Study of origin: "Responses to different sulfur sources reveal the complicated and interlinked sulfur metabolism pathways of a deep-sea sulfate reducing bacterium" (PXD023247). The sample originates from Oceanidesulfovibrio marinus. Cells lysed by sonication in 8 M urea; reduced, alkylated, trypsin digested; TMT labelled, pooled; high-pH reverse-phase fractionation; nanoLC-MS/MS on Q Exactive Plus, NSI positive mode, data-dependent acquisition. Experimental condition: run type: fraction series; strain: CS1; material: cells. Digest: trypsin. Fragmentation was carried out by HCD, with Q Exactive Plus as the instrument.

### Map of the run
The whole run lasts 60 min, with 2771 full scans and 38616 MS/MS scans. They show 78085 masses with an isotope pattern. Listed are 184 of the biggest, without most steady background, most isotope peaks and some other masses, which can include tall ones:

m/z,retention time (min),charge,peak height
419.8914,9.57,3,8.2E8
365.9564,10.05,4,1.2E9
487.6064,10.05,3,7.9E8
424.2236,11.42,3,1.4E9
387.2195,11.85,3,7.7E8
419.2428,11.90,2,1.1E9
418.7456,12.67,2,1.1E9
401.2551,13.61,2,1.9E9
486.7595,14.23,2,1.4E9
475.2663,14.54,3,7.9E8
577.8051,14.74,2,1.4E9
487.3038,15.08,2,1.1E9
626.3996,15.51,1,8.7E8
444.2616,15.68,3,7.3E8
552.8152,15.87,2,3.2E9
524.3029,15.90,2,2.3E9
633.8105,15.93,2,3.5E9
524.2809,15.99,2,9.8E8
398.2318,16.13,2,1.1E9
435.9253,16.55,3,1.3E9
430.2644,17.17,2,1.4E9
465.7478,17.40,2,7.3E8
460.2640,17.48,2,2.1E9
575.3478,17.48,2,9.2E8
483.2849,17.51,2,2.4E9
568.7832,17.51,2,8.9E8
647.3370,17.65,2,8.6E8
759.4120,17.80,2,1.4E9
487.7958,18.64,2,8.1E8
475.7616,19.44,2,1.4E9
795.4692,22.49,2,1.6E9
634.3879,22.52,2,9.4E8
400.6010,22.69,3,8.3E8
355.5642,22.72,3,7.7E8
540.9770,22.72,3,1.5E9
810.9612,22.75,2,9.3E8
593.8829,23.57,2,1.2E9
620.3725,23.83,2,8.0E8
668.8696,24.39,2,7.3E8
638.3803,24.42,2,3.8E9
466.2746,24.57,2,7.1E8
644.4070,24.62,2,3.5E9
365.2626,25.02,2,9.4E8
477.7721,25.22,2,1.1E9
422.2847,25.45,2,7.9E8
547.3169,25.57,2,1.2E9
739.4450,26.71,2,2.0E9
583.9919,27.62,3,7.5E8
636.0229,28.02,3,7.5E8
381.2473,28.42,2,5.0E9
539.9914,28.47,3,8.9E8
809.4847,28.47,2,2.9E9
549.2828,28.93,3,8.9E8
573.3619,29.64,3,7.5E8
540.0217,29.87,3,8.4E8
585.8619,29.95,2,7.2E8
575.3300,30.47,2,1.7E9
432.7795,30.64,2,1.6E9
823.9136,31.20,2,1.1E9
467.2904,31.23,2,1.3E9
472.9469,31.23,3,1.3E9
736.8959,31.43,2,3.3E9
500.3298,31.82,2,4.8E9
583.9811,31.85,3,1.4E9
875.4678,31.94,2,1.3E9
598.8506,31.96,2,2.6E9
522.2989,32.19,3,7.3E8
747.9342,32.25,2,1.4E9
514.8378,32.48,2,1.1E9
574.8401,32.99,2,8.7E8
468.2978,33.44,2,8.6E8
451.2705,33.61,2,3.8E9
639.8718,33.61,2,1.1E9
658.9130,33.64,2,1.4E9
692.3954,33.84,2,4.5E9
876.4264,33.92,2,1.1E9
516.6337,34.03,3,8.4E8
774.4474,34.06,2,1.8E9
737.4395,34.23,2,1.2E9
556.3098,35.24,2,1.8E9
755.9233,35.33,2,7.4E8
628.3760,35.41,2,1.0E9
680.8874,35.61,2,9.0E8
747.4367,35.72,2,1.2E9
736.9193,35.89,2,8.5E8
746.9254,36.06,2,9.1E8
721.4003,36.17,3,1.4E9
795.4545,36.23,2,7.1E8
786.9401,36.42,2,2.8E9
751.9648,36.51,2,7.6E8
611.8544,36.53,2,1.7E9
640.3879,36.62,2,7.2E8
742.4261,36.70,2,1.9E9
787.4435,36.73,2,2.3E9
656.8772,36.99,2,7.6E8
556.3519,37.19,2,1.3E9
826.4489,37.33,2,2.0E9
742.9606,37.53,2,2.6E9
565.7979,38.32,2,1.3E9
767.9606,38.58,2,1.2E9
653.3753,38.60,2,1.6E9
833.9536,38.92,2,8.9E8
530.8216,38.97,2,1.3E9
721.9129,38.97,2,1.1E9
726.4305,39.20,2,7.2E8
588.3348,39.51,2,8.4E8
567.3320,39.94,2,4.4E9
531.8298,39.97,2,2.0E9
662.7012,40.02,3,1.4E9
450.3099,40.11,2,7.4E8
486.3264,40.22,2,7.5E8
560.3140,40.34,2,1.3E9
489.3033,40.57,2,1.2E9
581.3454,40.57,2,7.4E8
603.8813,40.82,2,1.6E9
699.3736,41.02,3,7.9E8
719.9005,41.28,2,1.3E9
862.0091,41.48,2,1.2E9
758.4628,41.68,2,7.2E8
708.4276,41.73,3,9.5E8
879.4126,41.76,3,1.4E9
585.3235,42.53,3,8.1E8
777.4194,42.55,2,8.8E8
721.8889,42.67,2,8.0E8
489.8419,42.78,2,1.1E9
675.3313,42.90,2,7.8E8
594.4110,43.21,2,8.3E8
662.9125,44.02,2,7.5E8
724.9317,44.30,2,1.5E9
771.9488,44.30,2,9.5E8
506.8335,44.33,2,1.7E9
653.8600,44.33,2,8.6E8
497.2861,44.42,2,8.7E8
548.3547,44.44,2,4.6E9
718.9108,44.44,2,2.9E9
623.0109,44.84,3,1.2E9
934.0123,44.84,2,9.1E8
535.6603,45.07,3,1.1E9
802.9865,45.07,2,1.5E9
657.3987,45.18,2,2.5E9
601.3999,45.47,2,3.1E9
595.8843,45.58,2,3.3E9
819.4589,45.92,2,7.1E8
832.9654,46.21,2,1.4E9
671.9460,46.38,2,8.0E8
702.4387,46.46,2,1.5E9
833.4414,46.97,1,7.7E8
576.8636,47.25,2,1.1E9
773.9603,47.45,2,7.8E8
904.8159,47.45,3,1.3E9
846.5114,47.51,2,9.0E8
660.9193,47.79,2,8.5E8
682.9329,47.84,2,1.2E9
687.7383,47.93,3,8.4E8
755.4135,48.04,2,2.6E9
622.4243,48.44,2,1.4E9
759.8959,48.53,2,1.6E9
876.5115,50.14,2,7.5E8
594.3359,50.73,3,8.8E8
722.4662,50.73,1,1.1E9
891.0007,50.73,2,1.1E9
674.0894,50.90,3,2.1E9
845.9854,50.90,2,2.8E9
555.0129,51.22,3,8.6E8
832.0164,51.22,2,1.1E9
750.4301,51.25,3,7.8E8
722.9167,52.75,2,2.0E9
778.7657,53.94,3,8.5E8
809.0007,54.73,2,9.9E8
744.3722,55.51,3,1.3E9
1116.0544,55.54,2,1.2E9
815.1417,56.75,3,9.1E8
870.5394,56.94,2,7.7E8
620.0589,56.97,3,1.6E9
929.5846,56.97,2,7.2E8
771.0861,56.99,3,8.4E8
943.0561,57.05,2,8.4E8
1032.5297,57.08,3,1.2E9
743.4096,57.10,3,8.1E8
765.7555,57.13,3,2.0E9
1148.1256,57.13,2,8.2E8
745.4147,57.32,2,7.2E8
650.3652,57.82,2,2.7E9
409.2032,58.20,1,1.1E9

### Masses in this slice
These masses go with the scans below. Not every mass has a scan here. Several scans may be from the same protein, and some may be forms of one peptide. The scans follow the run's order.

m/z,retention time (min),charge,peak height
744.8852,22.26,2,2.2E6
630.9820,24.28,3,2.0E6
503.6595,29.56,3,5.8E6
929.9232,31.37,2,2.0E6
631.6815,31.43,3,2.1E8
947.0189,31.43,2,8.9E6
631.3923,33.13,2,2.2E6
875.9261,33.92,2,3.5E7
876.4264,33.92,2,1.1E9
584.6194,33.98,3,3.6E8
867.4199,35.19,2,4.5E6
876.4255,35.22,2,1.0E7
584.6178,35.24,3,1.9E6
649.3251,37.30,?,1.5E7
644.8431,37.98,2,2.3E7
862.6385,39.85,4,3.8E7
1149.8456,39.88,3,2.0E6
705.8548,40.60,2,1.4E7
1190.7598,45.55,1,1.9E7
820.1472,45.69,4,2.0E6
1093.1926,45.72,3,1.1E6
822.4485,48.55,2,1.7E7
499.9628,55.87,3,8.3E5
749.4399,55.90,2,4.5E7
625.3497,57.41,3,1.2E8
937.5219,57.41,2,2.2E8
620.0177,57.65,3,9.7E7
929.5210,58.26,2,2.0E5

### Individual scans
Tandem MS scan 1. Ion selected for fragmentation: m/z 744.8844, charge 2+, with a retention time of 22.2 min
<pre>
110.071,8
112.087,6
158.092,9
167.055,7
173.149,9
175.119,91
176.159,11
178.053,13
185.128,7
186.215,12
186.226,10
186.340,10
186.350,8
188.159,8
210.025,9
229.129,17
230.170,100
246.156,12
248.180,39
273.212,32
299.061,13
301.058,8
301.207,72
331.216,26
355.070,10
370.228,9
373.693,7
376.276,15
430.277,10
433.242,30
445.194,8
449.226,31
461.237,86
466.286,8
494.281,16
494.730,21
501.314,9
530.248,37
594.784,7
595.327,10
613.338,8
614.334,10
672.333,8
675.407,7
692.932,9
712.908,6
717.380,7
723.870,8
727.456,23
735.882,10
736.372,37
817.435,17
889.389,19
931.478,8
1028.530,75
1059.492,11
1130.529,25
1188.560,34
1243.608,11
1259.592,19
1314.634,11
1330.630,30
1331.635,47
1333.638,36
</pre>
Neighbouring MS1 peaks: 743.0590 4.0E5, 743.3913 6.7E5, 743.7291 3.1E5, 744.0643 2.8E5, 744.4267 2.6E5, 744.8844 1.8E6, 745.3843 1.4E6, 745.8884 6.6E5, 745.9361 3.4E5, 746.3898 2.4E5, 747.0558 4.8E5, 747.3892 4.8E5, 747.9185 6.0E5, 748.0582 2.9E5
Assignment: (+229.16)-AC(+57.02)PNGC(+57.02)VAAIAR
Match confidence: high, 99%
Competing matches: -
From: Dissimilatory-type sulfite reductase subunit alpha (dsrA, A0A6P1ZMT0)
Peak labels: 175.119: y1+, 246.156: y2+, 430.277: y4+, 501.314: y5+, 817.435: y8+, 931.478: y9+, 1028.530: y10+, 1188.560: y11+, 594.784: y11++, 301.207: b1+, 461.237: b2+, 672.333: b4+, 889.389: b6+, 1059.492: b8+, 1130.529: b9+, 1243.608: b10+, 158.092: y1-NH3+, 229.129: y2-NH3+, 273.212: a1+, 433.242: a2+, 735.882: precursor-H2O++, 736.372: precursor-NH3++, 185.128: internal-AI, 112.087: imm. R-NH3, 230.170: cleaved tag

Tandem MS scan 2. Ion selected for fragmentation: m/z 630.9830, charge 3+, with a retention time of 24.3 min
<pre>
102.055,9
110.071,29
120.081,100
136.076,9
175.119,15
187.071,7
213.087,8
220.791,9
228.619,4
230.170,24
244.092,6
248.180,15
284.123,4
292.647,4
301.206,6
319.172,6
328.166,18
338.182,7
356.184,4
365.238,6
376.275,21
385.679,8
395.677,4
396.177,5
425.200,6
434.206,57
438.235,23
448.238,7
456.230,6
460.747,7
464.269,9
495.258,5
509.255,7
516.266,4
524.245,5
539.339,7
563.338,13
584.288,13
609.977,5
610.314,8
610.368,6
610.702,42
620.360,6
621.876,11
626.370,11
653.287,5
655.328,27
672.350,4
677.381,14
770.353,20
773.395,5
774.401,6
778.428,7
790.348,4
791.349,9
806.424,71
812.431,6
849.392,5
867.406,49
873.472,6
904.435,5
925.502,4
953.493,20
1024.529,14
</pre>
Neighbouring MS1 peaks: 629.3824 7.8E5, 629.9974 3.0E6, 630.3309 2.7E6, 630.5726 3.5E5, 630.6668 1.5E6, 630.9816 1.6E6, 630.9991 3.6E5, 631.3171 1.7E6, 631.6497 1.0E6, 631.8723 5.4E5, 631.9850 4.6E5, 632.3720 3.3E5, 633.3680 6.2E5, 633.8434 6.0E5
Assignment: (+229.16)-AYVGGEFAPN(+0.98)AGAHSGR
Match confidence: high, 99%
Competing matches: -
From: Dissimilatory-type sulfite reductase subunit alpha (dsrA, A0A6P1ZMT0)
Peak labels: 175.119: y1+, 319.172: y3+, 456.230: y4+, 228.619: y4++, 584.288: y6+, 292.647: y6++, 655.328: y7+, 328.166: y7++, 770.353: y8+, 385.679: y8++, 867.406: y9+, 434.206: y9++, 301.206: b1+, 464.269: b2+, 563.338: b3+, 620.360: b4+, 677.381: b5+, 806.424: b6+, 953.493: b7+, 1024.529: b8+, 509.255: y5-H2O+, 849.392: y9-H2O+, 425.200: y9-H2O++, 778.428: a6+, 925.502: a7+, 187.071: internal-GE, 213.087: internal-PN(+0.98), 244.092: internal-GGE, 284.123: internal-APN(+0.98), 102.055: imm. E, 110.071: imm. H, 120.081: imm. F, 136.076: imm. Y, 230.170: cleaved tag

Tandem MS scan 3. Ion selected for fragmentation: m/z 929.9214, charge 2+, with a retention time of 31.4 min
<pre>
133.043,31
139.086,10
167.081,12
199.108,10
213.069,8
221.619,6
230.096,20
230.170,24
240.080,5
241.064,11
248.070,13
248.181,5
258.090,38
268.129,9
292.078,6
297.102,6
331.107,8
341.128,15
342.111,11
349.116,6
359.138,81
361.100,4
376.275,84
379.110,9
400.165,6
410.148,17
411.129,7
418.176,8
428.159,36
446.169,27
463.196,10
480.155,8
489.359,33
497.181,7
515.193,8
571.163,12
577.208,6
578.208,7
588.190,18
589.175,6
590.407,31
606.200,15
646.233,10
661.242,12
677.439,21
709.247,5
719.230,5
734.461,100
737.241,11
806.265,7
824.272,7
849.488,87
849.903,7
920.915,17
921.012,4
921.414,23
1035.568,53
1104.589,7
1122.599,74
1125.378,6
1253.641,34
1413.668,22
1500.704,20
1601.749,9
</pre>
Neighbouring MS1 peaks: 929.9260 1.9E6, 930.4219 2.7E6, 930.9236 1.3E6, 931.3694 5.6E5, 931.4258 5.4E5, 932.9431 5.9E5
Assignment: C(+57.02)PTSC(+57.02)MSWDGSTLK(+229.16)
Match confidence: high, 99%
Competing matches: -
From: Dissimilatory-type sulfite reductase subunit alpha (dsrA, A0A6P1ZMT0)
Peak labels: 376.275: y1+, 489.359: y2+, 590.407: y3+, 677.439: y4+, 734.461: y5+, 849.488: y6+, 1035.568: y7+, 1122.599: y8+, 1253.641: y9+, 1413.668: y10+, 1500.704: y11+, 1601.749: y12+, 849.903: y13++, 258.090: b2+, 359.138: b3+, 446.169: b4+, 606.200: b5+, 737.241: b6+, 824.272: b7+, 1125.378: b9+, 1104.589: y8-H2O+, 240.080: b2-H2O+, 341.128: b3-H2O+, 428.159: b4-H2O+, 588.190: b5-H2O+, 719.230: b6-H2O+, 806.265: b7-H2O+, 133.043: a1+, 230.096: a2+, 418.176: a4+, 578.208: a5+, 709.247: a6+, 920.915: precursor-H2O++, 921.414: precursor-NH3++, 199.108: internal-PT, 248.070: internal-SC(+57.02), 292.078: internal-C(+57.02)M, 331.107: internal-TSC(+57.02)-H2O, 349.116: internal-TSC(+57.02), 361.100: internal-SC(+57.02)M-H2O, 379.110: internal-SC(+57.02)M, 480.155: internal-TSC(+57.02)M, 577.208: internal-PTSC(+57.02)M, 230.170: cleaved tag

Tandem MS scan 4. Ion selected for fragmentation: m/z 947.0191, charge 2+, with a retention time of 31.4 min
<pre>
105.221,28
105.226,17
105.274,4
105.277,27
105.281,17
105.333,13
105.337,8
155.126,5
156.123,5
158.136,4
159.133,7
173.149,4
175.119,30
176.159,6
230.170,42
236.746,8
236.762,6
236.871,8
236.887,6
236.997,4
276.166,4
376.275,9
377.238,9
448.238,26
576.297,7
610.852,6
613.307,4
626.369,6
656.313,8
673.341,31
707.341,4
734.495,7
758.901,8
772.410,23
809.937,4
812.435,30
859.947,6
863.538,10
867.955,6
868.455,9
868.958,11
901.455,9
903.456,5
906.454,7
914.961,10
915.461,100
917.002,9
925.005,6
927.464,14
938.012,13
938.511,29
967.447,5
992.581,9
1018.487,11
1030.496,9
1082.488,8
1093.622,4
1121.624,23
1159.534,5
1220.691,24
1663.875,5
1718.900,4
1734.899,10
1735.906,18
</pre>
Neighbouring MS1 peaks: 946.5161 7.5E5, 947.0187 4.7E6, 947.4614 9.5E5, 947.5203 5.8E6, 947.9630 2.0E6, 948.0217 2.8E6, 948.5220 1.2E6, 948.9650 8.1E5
Assignment: (+229.16)-FK(+229.16)EEEVPGGWTR
Match confidence: high, 99%
Competing matches: -
From: Dissimilatory-type sulfite reductase subunit alpha (dsrA, A0A6P1ZMT0)
Peak labels: 175.119: y1+, 276.166: y2+, 673.341: y6+, 772.410: y7+, 901.455: y8+, 1030.496: y9+, 1159.534: y10+, 758.901: y11++, 377.238: b1+, 734.495: b2+, 863.538: b3+, 992.581: b4+, 1121.624: b5+, 1220.691: b6+, 610.852: b6++, 1718.900: b11+, 656.313: y6-NH3+, 1093.622: a5+, 938.012: precursor-H2O++, 938.511: precursor-NH3++, 230.170: cleaved tag

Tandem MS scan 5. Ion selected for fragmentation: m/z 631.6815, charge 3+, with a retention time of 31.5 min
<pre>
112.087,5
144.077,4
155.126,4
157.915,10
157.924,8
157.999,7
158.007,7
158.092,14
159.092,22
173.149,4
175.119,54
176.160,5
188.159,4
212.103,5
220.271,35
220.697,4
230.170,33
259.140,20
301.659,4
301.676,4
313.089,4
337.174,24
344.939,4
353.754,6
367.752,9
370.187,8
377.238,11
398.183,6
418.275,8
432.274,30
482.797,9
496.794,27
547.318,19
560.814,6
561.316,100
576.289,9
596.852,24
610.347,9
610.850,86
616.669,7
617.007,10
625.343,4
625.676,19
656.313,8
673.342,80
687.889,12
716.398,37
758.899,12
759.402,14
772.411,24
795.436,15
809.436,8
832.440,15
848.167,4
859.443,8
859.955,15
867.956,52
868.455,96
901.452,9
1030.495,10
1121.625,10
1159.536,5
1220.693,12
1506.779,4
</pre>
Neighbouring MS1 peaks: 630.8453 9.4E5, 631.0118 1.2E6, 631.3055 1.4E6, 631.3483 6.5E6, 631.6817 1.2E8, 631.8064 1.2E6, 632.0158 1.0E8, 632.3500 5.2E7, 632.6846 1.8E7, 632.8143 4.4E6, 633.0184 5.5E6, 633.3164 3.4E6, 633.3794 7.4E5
Same neutral mass as scan 4, at another charge and at about the same time. Recurring here: scan 4's b6++, y1+, y6+, y7+, y8+, y9+, y10+ and y11++.
Assignment: (+229.16)-FK(+229.16)EEEVPGGWTR
Match confidence: high, 99%
Competing matches: -
From: Dissimilatory-type sulfite reductase subunit alpha (dsrA, A0A6P1ZMT0)
Peak labels: 175.119: y1+, 576.289: y5+, 673.342: y6+, 337.174: y6++, 772.411: y7+, 901.452: y8+, 1030.495: y9+, 1159.536: y10+, 758.899: y11++, 377.238: b1+, 367.752: b2++, 432.274: b3++, 496.794: b4++, 1121.625: b5+, 561.316: b5++, 1220.693: b6+, 610.850: b6++, 687.889: b8++, 716.398: b9++, 809.436: b10++, 859.955: b11++, 158.092: y1-NH3+, 259.140: y2-NH3+, 656.313: y6-NH3+, 625.676: precursor-H2O+++, 212.103: internal-PGG, 398.183: internal-PGGW, 112.087: imm. R-NH3, 159.092: imm. W, 230.170: cleaved tag, 759.402: y11++ isotope

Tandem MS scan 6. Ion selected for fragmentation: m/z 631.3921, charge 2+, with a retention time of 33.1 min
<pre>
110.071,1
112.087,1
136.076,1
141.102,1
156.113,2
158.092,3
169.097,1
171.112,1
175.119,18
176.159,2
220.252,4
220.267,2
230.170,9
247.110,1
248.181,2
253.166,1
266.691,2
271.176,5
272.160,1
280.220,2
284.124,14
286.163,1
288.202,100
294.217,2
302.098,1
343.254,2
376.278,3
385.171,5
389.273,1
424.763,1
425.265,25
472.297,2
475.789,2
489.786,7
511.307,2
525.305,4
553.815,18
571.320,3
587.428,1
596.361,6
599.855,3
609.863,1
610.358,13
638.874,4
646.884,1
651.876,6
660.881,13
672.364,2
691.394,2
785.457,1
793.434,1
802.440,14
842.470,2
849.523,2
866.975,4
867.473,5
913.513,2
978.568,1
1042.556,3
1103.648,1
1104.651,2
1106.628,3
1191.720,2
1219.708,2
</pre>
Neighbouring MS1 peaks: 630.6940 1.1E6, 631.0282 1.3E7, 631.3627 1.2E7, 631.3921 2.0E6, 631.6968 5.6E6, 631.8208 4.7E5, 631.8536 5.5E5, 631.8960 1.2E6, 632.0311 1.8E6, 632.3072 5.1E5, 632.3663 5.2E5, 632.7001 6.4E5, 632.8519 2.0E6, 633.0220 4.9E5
Assignment: (+229.16)-LELAETK(+229.16)
Match confidence: medium, 70%
Competing matches: -
From: Uncharacterized protein (E8L03_05335, A0ABX6NDR9), if the peptide is right
Peak labels: 376.278: y1+, 343.254: b1+, 472.297: b2+, 785.457: b5+, 230.170: cleaved tag
Further peaks fit a co-eluting peptide: (+229.16)-K(+229.16)FDEAGITPADIR (3+), giving 175.119: y1+, 288.202: y2+, 571.320: y5+, 672.364: y6+, 842.470: y8+, 849.523: b3+, 913.513: y9+, 978.568: b4+, 1042.556: y10+, 1106.628: b6+, 1219.708: b7+

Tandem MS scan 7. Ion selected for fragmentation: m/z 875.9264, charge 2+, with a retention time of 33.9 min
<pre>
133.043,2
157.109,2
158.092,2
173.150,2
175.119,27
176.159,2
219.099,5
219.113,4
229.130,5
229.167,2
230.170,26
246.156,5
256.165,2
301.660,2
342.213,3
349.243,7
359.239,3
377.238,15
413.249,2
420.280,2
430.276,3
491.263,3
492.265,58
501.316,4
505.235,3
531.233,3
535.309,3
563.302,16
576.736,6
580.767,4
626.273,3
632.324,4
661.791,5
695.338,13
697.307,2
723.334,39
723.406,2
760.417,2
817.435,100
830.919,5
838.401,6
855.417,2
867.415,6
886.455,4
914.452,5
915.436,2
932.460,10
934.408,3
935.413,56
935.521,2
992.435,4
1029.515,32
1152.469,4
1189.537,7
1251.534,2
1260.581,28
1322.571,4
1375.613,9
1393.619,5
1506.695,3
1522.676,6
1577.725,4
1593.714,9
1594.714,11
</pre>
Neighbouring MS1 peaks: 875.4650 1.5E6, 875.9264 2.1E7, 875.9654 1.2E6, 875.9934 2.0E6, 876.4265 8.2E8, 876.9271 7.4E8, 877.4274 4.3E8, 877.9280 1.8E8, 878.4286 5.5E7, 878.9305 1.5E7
Relative to scan 1, the neutral mass is about 262.08 Da heavier. The peaks in common include scan 1's y1+, y2+, y4+, y5+ and y8+. Shifted by that mass: that scan's b1+ to 563.302 (b3+ here), b2+ to 723.334 (b4+ here).
Assignment: (+229.16)-FDAC(+57.02)PNGC(+57.02)VAAIAR
Match confidence: fairly high, 90%
Competing matches: -
From: Dissimilatory-type sulfite reductase subunit alpha (dsrA, A0A6P1ZMT0)
Peak labels: 175.119: y1+, 246.156: y2+, 359.239: y3+, 430.276: y4+, 501.316: y5+, 760.417: y7+, 817.435: y8+, 377.238: b1+, 492.265: b2+, 563.302: b3+, 723.334: b4+, 157.109: y1-H2O+, 158.092: y1-NH3+, 229.130: y2-NH3+, 342.213: y3-NH3+, 413.249: y4-NH3+, 914.452: y9-NH3+, 349.243: a1+, 535.309: a3+, 695.338: a4+, 867.415: precursor-NH3++, 256.165: internal-AAI, 133.043: imm. C(cam), 230.170: cleaved tag

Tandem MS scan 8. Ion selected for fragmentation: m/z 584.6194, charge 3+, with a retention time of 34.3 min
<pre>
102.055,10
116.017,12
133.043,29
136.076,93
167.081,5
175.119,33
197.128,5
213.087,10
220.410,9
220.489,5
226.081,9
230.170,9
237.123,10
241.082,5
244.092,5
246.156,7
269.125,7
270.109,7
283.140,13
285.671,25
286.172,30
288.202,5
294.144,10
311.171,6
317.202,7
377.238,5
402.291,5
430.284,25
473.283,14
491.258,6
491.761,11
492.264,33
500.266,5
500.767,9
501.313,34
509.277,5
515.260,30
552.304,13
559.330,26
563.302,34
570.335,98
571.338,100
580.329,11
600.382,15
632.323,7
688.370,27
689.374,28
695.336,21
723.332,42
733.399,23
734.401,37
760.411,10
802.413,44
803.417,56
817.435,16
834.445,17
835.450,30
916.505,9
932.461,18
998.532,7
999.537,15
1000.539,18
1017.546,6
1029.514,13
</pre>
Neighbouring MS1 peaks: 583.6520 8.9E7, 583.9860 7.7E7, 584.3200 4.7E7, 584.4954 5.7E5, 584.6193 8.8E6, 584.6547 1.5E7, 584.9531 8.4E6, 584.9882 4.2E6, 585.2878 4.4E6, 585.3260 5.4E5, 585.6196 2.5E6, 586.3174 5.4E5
Compared with scan 7, the neutral mass is about 1.00 Da heavier. The peaks in common include that scan's b2+, b3+, b4+, y1+, y2+, y5+, y7+ and y8+.
Assignment: (+229.16)-FDAC(+57.02)PN(+0.98)GC(+57.02)VAAIAR
Match confidence: high, 99%
Competing matches: -
From: Dissimilatory-type sulfite reductase subunit alpha (dsrA, A0A6P1ZMT0)
Peak labels: 175.119: y1+, 246.156: y2+, 501.313: y5+, 600.382: y6+, 760.411: y7+, 817.435: y8+, 932.461: y9+, 1029.514: y10+, 515.260: y10++, 377.238: b1+, 492.264: b2+, 563.302: b3+, 723.332: b4+, 695.336: a4+, 270.109: internal-PN(+0.98)G, 133.043: imm. C(cam), 230.170: cleaved tag

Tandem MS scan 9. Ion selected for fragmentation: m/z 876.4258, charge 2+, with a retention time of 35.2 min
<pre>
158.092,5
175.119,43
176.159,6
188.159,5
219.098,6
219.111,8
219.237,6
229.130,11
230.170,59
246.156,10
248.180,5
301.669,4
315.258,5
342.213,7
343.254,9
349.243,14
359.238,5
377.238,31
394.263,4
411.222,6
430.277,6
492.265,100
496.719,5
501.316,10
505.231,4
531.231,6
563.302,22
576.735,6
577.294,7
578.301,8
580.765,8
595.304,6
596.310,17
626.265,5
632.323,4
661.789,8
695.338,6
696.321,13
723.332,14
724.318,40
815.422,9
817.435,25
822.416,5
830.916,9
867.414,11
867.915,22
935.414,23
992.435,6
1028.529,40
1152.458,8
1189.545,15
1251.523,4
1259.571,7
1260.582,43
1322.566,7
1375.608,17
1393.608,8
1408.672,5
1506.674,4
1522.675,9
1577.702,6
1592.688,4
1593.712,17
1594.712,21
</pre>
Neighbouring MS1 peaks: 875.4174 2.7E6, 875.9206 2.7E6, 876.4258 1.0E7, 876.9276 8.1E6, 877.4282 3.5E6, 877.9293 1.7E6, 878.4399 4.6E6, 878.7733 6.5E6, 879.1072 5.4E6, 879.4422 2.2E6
Same neutral mass as scan 8, at another charge. The peaks in common include scan 8's b1+, b2+, b3+, b4+, y1+, y2+, y5+ and y8+.
Assignment: (+229.16)-FDAC(+57.02)PN(+0.98)GC(+57.02)VAAIAR
Match confidence: high, 98%
Competing matches: -
From: Dissimilatory-type sulfite reductase subunit alpha (dsrA, A0A6P1ZMT0)
Peak labels: 175.119: y1+, 246.156: y2+, 359.238: y3+, 430.277: y4+, 501.316: y5+, 817.435: y8+, 1189.545: y11+, 1260.582: y12+, 1375.608: y13+, 377.238: b1+, 492.265: b2+, 563.302: b3+, 723.332: b4+, 935.414: b6+, 992.435: b7+, 1152.458: b8+, 1251.523: b9+, 1322.566: b10+, 1393.608: b11+, 158.092: y1-NH3+, 229.130: y2-NH3+, 342.213: y3-NH3+, 349.243: a1+, 695.338: a4+, 867.414: precursor-H2O++, 867.915: precursor-NH3++, 230.170: cleaved tag

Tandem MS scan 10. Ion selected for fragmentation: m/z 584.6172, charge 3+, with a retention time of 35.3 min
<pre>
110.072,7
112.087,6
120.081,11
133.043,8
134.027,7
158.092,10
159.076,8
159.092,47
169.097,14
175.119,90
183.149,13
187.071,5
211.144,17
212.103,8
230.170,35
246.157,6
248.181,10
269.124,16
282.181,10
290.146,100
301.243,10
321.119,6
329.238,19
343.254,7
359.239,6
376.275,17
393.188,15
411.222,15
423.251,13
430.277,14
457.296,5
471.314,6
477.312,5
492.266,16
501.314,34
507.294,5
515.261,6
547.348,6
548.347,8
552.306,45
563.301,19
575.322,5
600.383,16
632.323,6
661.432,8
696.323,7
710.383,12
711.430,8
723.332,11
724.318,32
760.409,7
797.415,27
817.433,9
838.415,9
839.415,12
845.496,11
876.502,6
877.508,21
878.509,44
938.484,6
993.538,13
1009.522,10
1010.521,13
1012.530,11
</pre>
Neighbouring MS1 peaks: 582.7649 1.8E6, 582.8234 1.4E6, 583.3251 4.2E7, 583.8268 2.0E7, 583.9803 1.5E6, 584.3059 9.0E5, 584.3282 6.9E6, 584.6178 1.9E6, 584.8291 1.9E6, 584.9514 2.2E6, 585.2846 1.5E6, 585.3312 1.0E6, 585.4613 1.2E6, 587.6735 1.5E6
Same precursor as scan 8. The peaks in common include scan 8's b4+, y1+, y2+, y5+, y6+, y7+, y8+ and y10++.
Assignment: (+229.16)-FDAC(+57.02)PN(+0.98)GC(+57.02)VAAIAR
Match confidence: fairly high, 95%
Competing matches: -
From: Dissimilatory-type sulfite reductase subunit alpha (dsrA, A0A6P1ZMT0)
Peak labels: 175.119: y1+, 246.157: y2+, 359.239: y3+, 430.277: y4+, 501.314: y5+, 600.383: y6+, 760.409: y7+, 817.433: y8+, 515.261: y10++, 492.266: b2+, 563.301: b3+, 723.332: b4+, 158.092: y1-NH3+, 112.087: imm. R-NH3, 120.081: imm. F, 133.043: imm. C(cam), 230.170: cleaved tag

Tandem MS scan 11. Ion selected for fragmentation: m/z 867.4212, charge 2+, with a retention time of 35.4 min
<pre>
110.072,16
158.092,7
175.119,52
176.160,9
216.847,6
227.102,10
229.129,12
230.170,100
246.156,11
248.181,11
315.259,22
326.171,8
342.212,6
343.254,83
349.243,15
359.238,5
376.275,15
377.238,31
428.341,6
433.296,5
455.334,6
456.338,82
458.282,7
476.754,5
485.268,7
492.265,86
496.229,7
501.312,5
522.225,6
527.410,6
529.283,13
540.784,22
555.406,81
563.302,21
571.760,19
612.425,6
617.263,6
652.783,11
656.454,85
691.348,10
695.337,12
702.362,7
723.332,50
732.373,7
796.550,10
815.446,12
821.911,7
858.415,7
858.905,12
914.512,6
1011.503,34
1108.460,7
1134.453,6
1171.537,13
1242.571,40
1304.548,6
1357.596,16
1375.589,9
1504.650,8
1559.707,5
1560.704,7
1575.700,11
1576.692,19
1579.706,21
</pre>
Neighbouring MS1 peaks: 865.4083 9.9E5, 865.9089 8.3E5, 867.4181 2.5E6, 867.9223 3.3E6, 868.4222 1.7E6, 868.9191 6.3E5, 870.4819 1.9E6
Relative to scan 7, this peptide measures about 17.01 Da lighter. Recurring here: that scan's b1+, b2+, b3+, b4+, y1+, y2+, y3+ and y5+.
Assignment: (+229.16)-FDAC(+57.02)PN(-17.03)GC(+57.02)VAAIAR
Match confidence: medium, 70%
Competing matches: -
From: Dissimilatory-type sulfite reductase subunit alpha (dsrA, A0A6P1ZMT0), if the peptide is right
Peak labels: 175.119: y1+, 246.156: y2+, 359.238: y3+, 501.312: y5+, 1011.503: y10+, 1171.537: y11+, 1242.571: y12+, 1357.596: y13+, 377.238: b1+, 492.265: b2+, 563.302: b3+, 723.332: b4+, 1134.453: b8+, 1304.548: b10+, 1375.589: b11+, 1559.707: b13+, 158.092: y1-NH3+, 229.129: y2-NH3+, 342.212: y3-NH3+, 349.243: a1+, 695.337: a4+, 858.415: precursor-H2O++, 858.905: precursor-NH3++, 230.170: cleaved tag, 1560.704: b13+ isotope

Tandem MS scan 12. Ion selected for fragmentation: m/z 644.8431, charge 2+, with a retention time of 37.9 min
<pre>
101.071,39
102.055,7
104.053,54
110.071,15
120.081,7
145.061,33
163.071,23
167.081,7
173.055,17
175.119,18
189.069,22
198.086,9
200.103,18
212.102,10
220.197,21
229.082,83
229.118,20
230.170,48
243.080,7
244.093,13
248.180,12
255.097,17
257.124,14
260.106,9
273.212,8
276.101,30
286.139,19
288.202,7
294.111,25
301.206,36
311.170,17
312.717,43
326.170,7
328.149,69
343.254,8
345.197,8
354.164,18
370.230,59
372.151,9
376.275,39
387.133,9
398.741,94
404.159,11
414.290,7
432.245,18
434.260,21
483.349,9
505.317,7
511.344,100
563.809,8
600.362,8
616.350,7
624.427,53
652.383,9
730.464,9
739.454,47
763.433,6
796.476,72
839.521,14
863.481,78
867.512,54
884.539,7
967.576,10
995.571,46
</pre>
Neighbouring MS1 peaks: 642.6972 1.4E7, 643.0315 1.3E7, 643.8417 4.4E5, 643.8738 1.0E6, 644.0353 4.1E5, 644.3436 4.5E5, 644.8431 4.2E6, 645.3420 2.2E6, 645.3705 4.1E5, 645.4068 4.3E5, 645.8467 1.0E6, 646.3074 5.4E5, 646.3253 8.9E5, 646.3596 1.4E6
Assignment: (+229.16)-APILDGAQMGS
Match confidence: high, 99%
Competing matches: -
From: Dissimilatory-type sulfite reductase subunit alpha (dsrA, A0A6P1ZMT0)
Peak labels: 163.071: y2+, 294.111: y3+, 301.206: b1+, 511.344: b3+, 624.427: b4+, 739.454: b5+, 796.476: b6+, 867.512: b7+, 995.571: b8+, 145.061: y2-H2O+, 276.101: y3-H2O+, 404.159: y4-H2O+, 273.212: a1+, 483.349: a3+, 839.521: a7+, 967.576: a8+, 244.093: internal-DGA, 257.124: internal-GAQ, 286.139: internal-LDG, 372.151: internal-DGAQ, 101.071: imm. Q, 104.053: imm. M, 230.170: cleaved tag

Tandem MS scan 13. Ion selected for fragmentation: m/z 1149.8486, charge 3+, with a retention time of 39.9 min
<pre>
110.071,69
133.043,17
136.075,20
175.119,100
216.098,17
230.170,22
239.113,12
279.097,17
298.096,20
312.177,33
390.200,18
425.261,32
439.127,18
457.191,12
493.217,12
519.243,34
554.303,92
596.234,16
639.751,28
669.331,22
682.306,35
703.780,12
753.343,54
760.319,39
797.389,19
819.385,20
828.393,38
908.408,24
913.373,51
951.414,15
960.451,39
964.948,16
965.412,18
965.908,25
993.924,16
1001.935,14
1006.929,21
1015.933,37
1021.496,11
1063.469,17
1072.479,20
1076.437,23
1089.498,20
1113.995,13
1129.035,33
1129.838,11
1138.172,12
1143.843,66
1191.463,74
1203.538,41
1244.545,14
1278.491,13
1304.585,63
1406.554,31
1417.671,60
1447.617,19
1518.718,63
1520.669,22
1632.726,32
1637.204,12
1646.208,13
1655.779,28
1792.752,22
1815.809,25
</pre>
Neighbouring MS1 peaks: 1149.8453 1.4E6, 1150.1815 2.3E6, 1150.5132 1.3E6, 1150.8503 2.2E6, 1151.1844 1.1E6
Assignment: (+229.16)-C(+57.02)EYAC(+57.02)YDSQLLC(+57.02)HTLTNEYQDELHR
Match confidence: high, 99%
Competing matches: -
From: Dissimilatory-type sulfite reductase subunit alpha (dsrA, A0A6P1ZMT0)
Peak labels: 175.119: y1+, 312.177: y2+, 425.261: y3+, 554.303: y4+, 669.331: y5+, 797.389: y6+, 960.451: y7+, 1089.498: y8+, 1203.538: y9+, 1304.585: y10+, 1417.671: y11+, 1518.718: y12+, 1655.779: y13+, 828.393: y13++, 1815.809: y14+, 908.408: y14++, 964.948: y15++, 1021.496: y16++, 1129.035: y18++, 390.200: b1+, 519.243: b2+, 682.306: b3+, 753.343: b4+, 913.373: b5+, 1076.437: b6+, 1191.463: b7+, 1278.491: b8+, 1406.554: b9+, 1632.726: b11+, 1792.752: b12+, 965.412: b13++, 1015.933: b14++, 1072.479: b15++, 1244.545: b18++, 1447.617: b21++, 1637.204: b24++, 819.385: y13-H2O++, 1520.669: y24-H2O++, 1006.929: b14-H2O++, 1063.469: b15-H2O++, 1113.995: b16-H2O++, 1143.843: precursor-H2O+++, 216.098: internal-SQ, 239.113: internal-HT, 279.097: internal-YD, 298.096: internal-C(+57.02)H, 439.127: internal-C(+57.02)YD, 110.071: imm. H, 133.043: imm. C(cam), 136.075: imm. Y, 230.170: cleaved tag, 965.908: b13++ isotope

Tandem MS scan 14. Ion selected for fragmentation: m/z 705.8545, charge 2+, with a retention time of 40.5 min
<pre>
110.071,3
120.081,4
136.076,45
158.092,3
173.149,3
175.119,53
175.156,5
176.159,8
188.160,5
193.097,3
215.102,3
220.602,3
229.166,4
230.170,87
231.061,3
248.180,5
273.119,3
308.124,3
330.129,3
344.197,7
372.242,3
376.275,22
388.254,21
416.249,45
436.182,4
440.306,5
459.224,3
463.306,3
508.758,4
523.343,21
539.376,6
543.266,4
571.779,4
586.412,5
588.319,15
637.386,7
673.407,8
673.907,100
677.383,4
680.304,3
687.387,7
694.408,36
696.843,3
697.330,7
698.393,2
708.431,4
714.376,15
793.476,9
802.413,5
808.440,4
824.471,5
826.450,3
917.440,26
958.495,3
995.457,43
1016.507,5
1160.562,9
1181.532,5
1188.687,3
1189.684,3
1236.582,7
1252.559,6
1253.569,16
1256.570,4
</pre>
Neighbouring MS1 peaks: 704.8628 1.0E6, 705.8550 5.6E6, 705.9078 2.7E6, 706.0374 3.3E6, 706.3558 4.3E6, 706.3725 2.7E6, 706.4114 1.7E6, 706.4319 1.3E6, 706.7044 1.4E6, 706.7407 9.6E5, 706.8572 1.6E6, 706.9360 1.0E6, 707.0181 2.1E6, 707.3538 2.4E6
Assignment: (+229.16)-WPSNPFYDR
Match confidence: high, 98%
Competing matches: -
From: Uncharacterized protein (E8L03_05335, A0ABX6NDR9)
Peak labels: 175.119: y1+, 697.330: y5+, 995.457: y8+, 416.249: b1+, 714.376: b4+, 958.495: b6+, 1236.582: b8+, 158.092: y1-NH3+, 273.119: y2-NH3+, 436.182: y3-NH3+, 680.304: y5-NH3+, 388.254: a1+, 696.843: precursor-H2O++, 120.081: imm. F, 136.076: imm. Y, 230.170: cleaved tag

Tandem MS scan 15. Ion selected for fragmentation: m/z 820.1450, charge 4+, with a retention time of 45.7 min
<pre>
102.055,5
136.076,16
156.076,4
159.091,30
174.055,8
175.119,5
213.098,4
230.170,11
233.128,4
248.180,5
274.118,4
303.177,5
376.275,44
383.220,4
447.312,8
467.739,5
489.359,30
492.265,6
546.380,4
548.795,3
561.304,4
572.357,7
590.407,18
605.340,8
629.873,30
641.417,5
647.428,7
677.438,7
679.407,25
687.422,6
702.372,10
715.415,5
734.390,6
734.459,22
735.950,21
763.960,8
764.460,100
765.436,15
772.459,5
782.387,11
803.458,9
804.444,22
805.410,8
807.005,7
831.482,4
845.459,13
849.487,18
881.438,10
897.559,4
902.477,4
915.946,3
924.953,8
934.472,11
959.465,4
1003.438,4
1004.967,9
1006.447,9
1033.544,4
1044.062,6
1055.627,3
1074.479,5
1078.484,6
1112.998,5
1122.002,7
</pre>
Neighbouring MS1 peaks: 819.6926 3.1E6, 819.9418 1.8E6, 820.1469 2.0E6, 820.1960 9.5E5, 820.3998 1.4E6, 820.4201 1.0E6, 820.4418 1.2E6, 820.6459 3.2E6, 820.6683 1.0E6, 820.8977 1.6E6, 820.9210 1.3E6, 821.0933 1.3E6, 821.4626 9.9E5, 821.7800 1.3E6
Against scan 3, this peptide measures about 1418.72 Da heavier. The peaks in common include that scan's y1+, y2+, y3+, y4+, y5+ and y6+.
Assignment: (+229.16)-FDIEAEVVDRC(+57.02)PTSC(+57.02)M(+15.99)SWDGSTLK(+229.16)
Match confidence: high, 99%
Competing matches: -
From: Dissimilatory-type sulfite reductase subunit alpha (dsrA, A0A6P1ZMT0)
Peak labels: 376.275: y1+, 489.359: y2+, 590.407: y3+, 677.438: y4+, 734.459: y5+, 849.487: y6+, 492.265: b2+, 734.390: b4+, 934.472: b6+, 1033.544: b7+, 702.372: b10++, 782.387: b11++, 881.438: b13++, 924.953: b14++, 1004.967: b15++, 1078.484: b16++, 1122.002: b17++, 831.482: y6-H2O+, 915.946: b14-H2O++, 1112.998: b17-H2O++, 102.055: imm. E, 159.091: imm. W, 230.170: cleaved tag

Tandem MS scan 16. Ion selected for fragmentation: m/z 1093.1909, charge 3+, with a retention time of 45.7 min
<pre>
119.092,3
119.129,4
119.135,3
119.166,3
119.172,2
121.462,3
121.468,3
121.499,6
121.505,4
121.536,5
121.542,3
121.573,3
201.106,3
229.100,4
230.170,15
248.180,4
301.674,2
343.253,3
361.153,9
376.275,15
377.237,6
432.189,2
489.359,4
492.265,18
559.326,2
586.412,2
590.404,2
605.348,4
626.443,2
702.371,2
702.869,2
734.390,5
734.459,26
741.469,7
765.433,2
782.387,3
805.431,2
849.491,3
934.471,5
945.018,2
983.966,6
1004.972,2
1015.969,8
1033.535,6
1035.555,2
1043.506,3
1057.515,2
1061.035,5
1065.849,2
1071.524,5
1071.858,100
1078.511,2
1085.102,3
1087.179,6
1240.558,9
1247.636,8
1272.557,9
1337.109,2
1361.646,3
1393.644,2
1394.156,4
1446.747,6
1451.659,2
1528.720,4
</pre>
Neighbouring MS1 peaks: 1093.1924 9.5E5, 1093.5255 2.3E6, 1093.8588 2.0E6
Same neutral mass as scan 15, in a different charge state and at about the same time. The peaks in common include scan 15's b10++, b11++, b15++, y1+, y2+, y3+, y5+ and y6+.
Assignment: (+229.16)-FDIEAEVVDRC(+57.02)PTSC(+57.02)M(+15.99)SWDGSTLK(+229.16)
Match confidence: high, 99%
Competing matches: -
From: Dissimilatory-type sulfite reductase subunit alpha (dsrA, A0A6P1ZMT0)
Peak labels: 376.275: y1+, 489.359: y2+, 590.404: y3+, 734.459: y5+, 849.491: y6+, 1035.555: y7+, 1015.969: y15++, 1337.109: y21++, 1393.644: y22++, 377.237: b1+, 492.265: b2+, 605.348: b3+, 734.390: b4+, 805.431: b5+, 934.471: b6+, 1033.535: b7+, 1247.636: b9+, 702.371: b10++, 782.387: b11++, 1004.972: b15++, 1272.557: b19++, 1451.659: b23++, 983.966: y15-CH4SO++, 1361.646: y22-CH4SO++, 1071.858: precursor-CH4SO+++, 1087.179: precursor-H2O+++, 230.170: cleaved tag, 702.869: b10++ isotope, 1394.156: y22++ isotope

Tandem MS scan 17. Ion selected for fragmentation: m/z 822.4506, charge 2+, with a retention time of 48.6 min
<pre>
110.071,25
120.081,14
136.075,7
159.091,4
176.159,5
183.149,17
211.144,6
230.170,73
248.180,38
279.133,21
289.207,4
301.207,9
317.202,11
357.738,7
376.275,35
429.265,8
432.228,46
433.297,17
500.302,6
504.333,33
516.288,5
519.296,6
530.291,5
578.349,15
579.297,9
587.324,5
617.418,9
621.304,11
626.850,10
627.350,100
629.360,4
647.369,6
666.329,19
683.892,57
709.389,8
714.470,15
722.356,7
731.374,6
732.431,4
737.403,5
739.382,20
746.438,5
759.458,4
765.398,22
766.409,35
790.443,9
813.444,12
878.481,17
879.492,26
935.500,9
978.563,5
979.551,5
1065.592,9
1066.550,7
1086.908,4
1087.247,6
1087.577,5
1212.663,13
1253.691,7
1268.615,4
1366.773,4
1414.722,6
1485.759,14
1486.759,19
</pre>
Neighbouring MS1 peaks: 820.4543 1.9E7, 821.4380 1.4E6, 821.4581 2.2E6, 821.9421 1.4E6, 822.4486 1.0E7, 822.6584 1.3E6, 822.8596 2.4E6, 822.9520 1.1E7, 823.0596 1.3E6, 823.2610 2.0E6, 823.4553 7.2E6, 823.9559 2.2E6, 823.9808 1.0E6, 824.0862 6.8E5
Assignment: (+229.16)-SDFSVIGMW(+15.99)K(+229.16)
Match confidence: medium, 80%
Competing matches: (+229.16)-SDFSVIGM(+15.99)WK(+229.16) (very low, 20%)
Positional isomers that this scan does not fully resolve.
From: Dissimilatory-type sulfite reductase subunit alpha (dsrA, A0A6P1ZMT0)
Peak labels for the first candidate: 376.275: y1+, 578.349: y2+, 709.389: y3+, 766.409: y4+, 879.492: y5+, 978.563: y6+, 1065.592: y7+, 1212.663: y8+, 317.202: b1+, 432.228: b2+, 579.297: b3+, 666.329: b4+, 765.398: b5+, 878.481: b6+, 935.500: b7+, 1066.550: b8+, 1268.615: b9+, 289.207: a1+, 737.403: a5+, 813.444: precursor-H2O++, 120.081: imm. F, 159.091: imm. W, 230.170: cleaved tag

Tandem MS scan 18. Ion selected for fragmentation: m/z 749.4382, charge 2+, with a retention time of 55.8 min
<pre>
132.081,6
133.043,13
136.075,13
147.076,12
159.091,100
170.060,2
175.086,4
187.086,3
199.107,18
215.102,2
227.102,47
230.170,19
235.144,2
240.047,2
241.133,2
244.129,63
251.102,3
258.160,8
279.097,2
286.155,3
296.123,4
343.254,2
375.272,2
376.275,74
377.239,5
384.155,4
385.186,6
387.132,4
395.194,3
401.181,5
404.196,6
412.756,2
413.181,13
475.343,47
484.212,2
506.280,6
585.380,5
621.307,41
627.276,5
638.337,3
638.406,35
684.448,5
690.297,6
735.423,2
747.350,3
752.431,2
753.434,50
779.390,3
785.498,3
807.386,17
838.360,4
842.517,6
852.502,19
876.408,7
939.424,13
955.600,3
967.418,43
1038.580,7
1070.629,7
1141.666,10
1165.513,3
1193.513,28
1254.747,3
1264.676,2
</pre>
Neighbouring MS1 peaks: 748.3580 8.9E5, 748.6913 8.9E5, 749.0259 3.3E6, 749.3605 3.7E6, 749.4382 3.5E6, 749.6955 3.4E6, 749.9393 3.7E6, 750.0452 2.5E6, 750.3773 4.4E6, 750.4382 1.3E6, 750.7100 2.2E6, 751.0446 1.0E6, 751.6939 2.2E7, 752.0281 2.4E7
Assignment: (+229.16)-LLEVTGIDAIPQ
Match confidence: high, 99%
Competing matches: -
From: Dissimilatory-type sulfite reductase subunit alpha (dsrA, A0A6P1ZMT0)
Peak labels: 147.076: y1+, 244.129: y2+, 343.254: b1+, 585.380: b3+, 684.448: b4+, 785.498: b5+, 842.517: b6+, 955.600: b7+, 1070.629: b8+, 1141.666: b9+, 1254.747: b10+, 227.102: y2-NH3+, 230.170: cleaved tag

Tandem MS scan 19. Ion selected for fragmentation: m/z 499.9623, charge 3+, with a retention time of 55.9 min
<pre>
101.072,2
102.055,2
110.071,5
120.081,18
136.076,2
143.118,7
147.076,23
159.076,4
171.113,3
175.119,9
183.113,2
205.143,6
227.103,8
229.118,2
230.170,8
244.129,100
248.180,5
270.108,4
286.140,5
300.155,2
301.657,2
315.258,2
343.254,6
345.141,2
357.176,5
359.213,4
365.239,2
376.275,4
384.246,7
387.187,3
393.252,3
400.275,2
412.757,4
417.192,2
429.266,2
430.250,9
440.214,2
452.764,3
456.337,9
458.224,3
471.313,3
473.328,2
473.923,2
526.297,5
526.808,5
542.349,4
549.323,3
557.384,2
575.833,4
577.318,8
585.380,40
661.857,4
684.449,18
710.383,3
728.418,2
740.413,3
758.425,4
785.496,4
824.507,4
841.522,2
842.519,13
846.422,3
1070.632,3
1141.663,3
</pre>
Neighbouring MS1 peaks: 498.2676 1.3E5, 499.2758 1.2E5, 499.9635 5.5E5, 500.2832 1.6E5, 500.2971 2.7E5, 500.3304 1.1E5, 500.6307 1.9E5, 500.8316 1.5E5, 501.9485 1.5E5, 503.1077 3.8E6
Same neutral mass as scan 18, in a different charge state and at about the same time. Shared peaks include scan 18's b3+, b4+, b5+, b6+, b8+, b9+, y1+ and y2+.
Assignment: (+229.16)-LLEVTGIDAIPQ
Match confidence: high, 99%
Competing matches: -
From: Dissimilatory-type sulfite reductase subunit alpha (dsrA, A0A6P1ZMT0)
Peak labels: 147.076: y1+, 244.129: y2+, 343.254: b1+, 456.337: b2+, 585.380: b3+, 684.449: b4+, 785.496: b5+, 842.519: b6+, 1070.632: b8+, 1141.663: b9+, 227.103: y2-NH3+, 824.507: b6-H2O+, 315.258: a1+, 557.384: a3+, 143.118: internal-GI-CO, 159.076: internal-TG, 171.113: internal-GI, 229.118: internal-EV, 286.140: internal-GID, 300.155: internal-IDA, 357.176: internal-GIDA, 387.187: internal-EVTG, 101.072: imm. Q, 102.055: imm. E, 230.170: cleaved tag

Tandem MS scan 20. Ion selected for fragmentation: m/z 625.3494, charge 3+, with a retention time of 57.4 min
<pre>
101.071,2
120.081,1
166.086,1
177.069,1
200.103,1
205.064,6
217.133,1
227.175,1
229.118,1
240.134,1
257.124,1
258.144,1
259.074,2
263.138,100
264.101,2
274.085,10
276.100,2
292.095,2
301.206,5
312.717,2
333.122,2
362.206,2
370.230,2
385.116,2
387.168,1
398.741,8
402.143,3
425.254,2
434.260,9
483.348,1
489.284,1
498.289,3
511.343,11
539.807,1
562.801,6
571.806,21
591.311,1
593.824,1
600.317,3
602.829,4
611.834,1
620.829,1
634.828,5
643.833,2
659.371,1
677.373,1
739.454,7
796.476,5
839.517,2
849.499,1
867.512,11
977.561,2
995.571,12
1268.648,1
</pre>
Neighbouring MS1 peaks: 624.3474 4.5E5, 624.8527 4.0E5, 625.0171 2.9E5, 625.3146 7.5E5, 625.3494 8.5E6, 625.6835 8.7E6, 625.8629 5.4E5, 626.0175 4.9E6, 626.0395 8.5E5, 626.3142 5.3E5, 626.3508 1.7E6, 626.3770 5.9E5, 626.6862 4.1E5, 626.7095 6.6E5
Against scan 12, this peptide measures about 585.35 Da heavier. Recurring here: scan 12's b1+, b3+, b5+, b6+, b7+ and b8+.
Assignment: (+229.16)-APILDGAQM(+15.99)GSLLVPF
Match confidence: high, 99%
Competing matches: -
From: Dissimilatory-type sulfite reductase subunit alpha (dsrA, A0A6P1ZMT0)
Peak labels: 166.086: y1+, 263.138: y2+, 362.206: y3+, 301.206: b1+, 511.343: b3+, 739.454: b5+, 796.476: b6+, 867.512: b7+, 995.571: b8+, 849.499: b7-H2O+, 977.561: b8-H2O+, 1268.648: b11-H2O+, 483.348: a3+, 839.517: a7+, 177.069: internal-M(+15.99)G-CO, 200.103: internal-AQ, 205.064: internal-M(+15.99)G, 227.175: internal-IL, 229.118: internal-LD, 240.134: internal-GSL-H2O, 257.124: internal-GAQ, 258.144: internal-GSL, 274.085: internal-M(+15.99)GS-H2O, 276.100: internal-QM(+15.99), 292.095: internal-M(+15.99)GS, 333.122: internal-QM(+15.99)G, 101.071: imm. Q, 120.081: imm. F

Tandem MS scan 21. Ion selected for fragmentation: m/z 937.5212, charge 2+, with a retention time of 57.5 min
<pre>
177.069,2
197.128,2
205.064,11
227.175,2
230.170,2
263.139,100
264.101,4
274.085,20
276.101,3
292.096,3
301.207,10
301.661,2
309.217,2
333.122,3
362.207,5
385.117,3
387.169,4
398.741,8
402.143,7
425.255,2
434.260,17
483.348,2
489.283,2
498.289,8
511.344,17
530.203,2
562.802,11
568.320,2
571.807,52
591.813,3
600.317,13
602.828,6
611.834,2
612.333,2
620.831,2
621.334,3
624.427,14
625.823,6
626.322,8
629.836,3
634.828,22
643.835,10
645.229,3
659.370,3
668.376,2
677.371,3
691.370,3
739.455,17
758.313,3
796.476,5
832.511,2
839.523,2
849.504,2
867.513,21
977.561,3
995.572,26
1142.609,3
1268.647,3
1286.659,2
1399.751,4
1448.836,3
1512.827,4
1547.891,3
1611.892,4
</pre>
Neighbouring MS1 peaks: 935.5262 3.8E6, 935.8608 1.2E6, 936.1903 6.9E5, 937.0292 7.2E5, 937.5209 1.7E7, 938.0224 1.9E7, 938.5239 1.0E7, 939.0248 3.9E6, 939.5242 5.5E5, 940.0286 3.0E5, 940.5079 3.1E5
Same neutral mass as scan 20, at another charge and at about the same time. The peaks in common include that scan's b1+, b3+, b5+, b6+, b7+, b8+, y2+ and y3+.
Assignment: (+229.16)-APILDGAQM(+15.99)GSLLVPF
Match confidence: high, 99%
Competing matches: -
From: Dissimilatory-type sulfite reductase subunit alpha (dsrA, A0A6P1ZMT0)
Peak labels: 263.139: y2+, 362.207: y3+, 301.207: b1+, 511.344: b3+, 624.427: b4+, 739.455: b5+, 796.476: b6+, 867.513: b7+, 995.572: b8+, 1142.609: b9+, 1286.659: b11+, 1399.751: b12+, 1512.827: b13+, 1611.892: b14+, 849.504: b7-H2O+, 977.561: b8-H2O+, 1268.647: b11-H2O+, 1448.836: b13-CH4SO+, 1547.891: b14-CH4SO+, 483.348: a3+, 839.523: a7+, 177.069: internal-M(+15.99)G-CO, 197.128: internal-VP, 205.064: internal-M(+15.99)G, 227.175: internal-IL, 274.085: internal-M(+15.99)GS-H2O, 276.101: internal-QM(+15.99), 292.096: internal-M(+15.99)GS, 333.122: internal-QM(+15.99)G, 230.170: cleaved tag

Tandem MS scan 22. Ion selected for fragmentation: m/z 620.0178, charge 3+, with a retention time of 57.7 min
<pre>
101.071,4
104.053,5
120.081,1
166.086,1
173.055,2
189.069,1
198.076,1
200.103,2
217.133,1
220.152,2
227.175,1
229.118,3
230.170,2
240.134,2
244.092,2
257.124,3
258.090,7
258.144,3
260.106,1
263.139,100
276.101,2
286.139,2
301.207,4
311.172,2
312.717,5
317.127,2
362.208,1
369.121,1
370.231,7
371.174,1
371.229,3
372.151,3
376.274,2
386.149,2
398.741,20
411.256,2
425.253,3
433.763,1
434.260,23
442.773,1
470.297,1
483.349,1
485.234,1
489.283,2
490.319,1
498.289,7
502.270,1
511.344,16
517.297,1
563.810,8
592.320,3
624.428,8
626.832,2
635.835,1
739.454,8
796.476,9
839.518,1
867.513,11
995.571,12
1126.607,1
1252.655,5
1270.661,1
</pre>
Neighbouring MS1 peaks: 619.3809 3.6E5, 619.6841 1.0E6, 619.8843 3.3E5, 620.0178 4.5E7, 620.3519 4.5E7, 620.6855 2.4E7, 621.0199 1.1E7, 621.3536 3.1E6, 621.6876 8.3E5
Against scan 20, the neutral mass is about 15.99 Da lighter. The peaks in common include that scan's b3+, b5+, b6+, b7+, b8+, y1+, y2+ and y3+.
Assignment: (+229.16)-APILDGAQMGSLLVPF
Match confidence: high, 99%
Competing matches: -
From: Dissimilatory-type sulfite reductase subunit alpha (dsrA, A0A6P1ZMT0)
Peak labels: 166.086: y1+, 263.139: y2+, 362.208: y3+, 301.207: b1+, 511.344: b3+, 624.428: b4+, 739.454: b5+, 796.476: b6+, 867.513: b7+, 995.571: b8+, 1126.607: b9+, 1270.661: b11+, 1252.655: b11-H2O+, 483.349: a3+, 839.518: a7+, 173.055: internal-DG, 189.069: internal-MG, 200.103: internal-AQ, 227.175: internal-IL, 229.118: internal-LD, 240.134: internal-GSL-H2O, 244.092: internal-DGA, 257.124: internal-GAQ, 258.090: internal-MGS-H2O, 258.144: internal-GSL, 260.106: internal-QM, 276.101: internal-MGS, 286.139: internal-LDG, 317.127: internal-QMG, 371.229: internal-GSLL, 372.151: internal-DGAQ, 101.071: imm. Q, 104.053: imm. M, 120.081: imm. F, 230.170: cleaved tag

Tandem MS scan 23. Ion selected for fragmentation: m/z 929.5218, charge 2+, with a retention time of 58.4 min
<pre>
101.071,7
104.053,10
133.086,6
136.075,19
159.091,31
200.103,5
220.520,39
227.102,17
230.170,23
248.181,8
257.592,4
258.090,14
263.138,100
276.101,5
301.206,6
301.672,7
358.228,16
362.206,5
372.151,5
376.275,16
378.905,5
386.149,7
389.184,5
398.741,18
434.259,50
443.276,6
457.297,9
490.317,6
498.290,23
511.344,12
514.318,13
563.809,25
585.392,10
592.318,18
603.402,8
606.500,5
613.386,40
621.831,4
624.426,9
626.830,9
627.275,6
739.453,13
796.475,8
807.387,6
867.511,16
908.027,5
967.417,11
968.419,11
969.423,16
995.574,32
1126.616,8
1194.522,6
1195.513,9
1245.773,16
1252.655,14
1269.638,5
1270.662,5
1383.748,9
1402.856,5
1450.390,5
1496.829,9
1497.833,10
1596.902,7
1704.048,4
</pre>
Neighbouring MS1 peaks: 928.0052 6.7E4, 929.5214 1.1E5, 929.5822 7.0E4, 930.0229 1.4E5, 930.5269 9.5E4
Same neutral mass as scan 22, at another charge. The peaks in common include scan 22's b5+, b6+, b7+, b8+, b9+, b11+, y2+ and y3+.
Assignment: (+229.16)-APILDGAQMGSLLVPF
Match confidence: high, 99%
Competing matches: -
From: Dissimilatory-type sulfite reductase subunit alpha (dsrA, A0A6P1ZMT0)
Peak labels: 263.138: y2+, 362.206: y3+, 301.206: b1+, 511.344: b3+, 624.426: b4+, 739.453: b5+, 796.475: b6+, 867.511: b7+, 995.574: b8+, 1126.616: b9+, 1270.662: b11+, 1383.748: b12+, 1496.829: b13+, 1252.655: b11-H2O+, 258.090: internal-MGS-H2O, 276.101: internal-MGS, 372.151: internal-DGAQ, 389.184: internal-MGSL, 101.071: imm. Q, 104.053: imm. M, 230.170: cleaved tag, 1497.833: b13+ isotope

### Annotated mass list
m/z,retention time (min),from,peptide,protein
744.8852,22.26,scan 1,(+229.16)-AC(+57.02)PNGC(+57.02)VAAIAR,dsrA
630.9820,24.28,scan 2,(+229.16)-AYVGGEFAPN(+0.98)AGAHSGR,dsrA
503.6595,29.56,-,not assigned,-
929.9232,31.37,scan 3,C(+57.02)PTSC(+57.02)MSWDGSTLK(+229.16),dsrA
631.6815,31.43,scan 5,(+229.16)-FK(+229.16)EEEVPGGWTR,dsrA
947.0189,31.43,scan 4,(+229.16)-FK(+229.16)EEEVPGGWTR,dsrA
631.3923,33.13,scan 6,(+229.16)-LELAETK(+229.16) (uncertain),"Uncharacterized protein (A0ABX6NDR9), if the peptide is right"
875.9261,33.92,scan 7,(+229.16)-FDAC(+57.02)PNGC(+57.02)VAAIAR,dsrA
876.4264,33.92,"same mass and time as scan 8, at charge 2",(+229.16)-FDAC(+57.02)PN(+0.98)GC(+57.02)VAAIAR,dsrA
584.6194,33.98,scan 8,(+229.16)-FDAC(+57.02)PN(+0.98)GC(+57.02)VAAIAR,dsrA
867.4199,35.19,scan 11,(+229.16)-FDAC(+57.02)PN(-17.03)GC(+57.02)VAAIAR (uncertain),"dsrA, if the peptide is right"
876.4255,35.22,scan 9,(+229.16)-FDAC(+57.02)PN(+0.98)GC(+57.02)VAAIAR,dsrA
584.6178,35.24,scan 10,(+229.16)-FDAC(+57.02)PN(+0.98)GC(+57.02)VAAIAR,dsrA
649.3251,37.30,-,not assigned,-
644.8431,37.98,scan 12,(+229.16)-APILDGAQMGS,dsrA
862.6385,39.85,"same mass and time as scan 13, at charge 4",(+229.16)-C(+57.02)EYAC(+57.02)YDSQLLC(+57.02)HTLTNEYQDELHR,dsrA
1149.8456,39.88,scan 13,(+229.16)-C(+57.02)EYAC(+57.02)YDSQLLC(+57.02)HTLTNEYQDELHR,dsrA
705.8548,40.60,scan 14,(+229.16)-WPSNPFYDR,Uncharacterized protein (A0ABX6NDR9)
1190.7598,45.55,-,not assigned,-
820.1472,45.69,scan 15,(+229.16)-FDIEAEVVDRC(+57.02)PTSC(+57.02)M(+15.99)SWDGSTLK(+229.16),dsrA
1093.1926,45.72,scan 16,(+229.16)-FDIEAEVVDRC(+57.02)PTSC(+57.02)M(+15.99)SWDGSTLK(+229.16),dsrA
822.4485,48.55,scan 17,(+229.16)-SDFSVIGMW(+15.99)K(+229.16) (site uncertain),dsrA
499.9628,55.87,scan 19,(+229.16)-LLEVTGIDAIPQ,dsrA
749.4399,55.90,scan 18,(+229.16)-LLEVTGIDAIPQ,dsrA
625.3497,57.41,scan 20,(+229.16)-APILDGAQM(+15.99)GSLLVPF,dsrA
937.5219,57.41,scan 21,(+229.16)-APILDGAQM(+15.99)GSLLVPF,dsrA
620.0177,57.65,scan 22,(+229.16)-APILDGAQMGSLLVPF,dsrA
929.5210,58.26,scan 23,(+229.16)-APILDGAQMGSLLVPF,dsrA

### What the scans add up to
- Scans 1, 2, 3, 4, 5, 7, 8, 9, 10, 12, 13, 15, 16, 17, 18, 19, 20, 21, 22 and 23: 11 peptides of Dissimilatory-type sulfite reductase subunit alpha (dsrA, A0A6P1ZMT0). These scans cover residues 183-207, 218-241, 253-269, 274-297, 333-348, 391-402 and 415-426 of its 437 residues. Scan 11 may belong here too.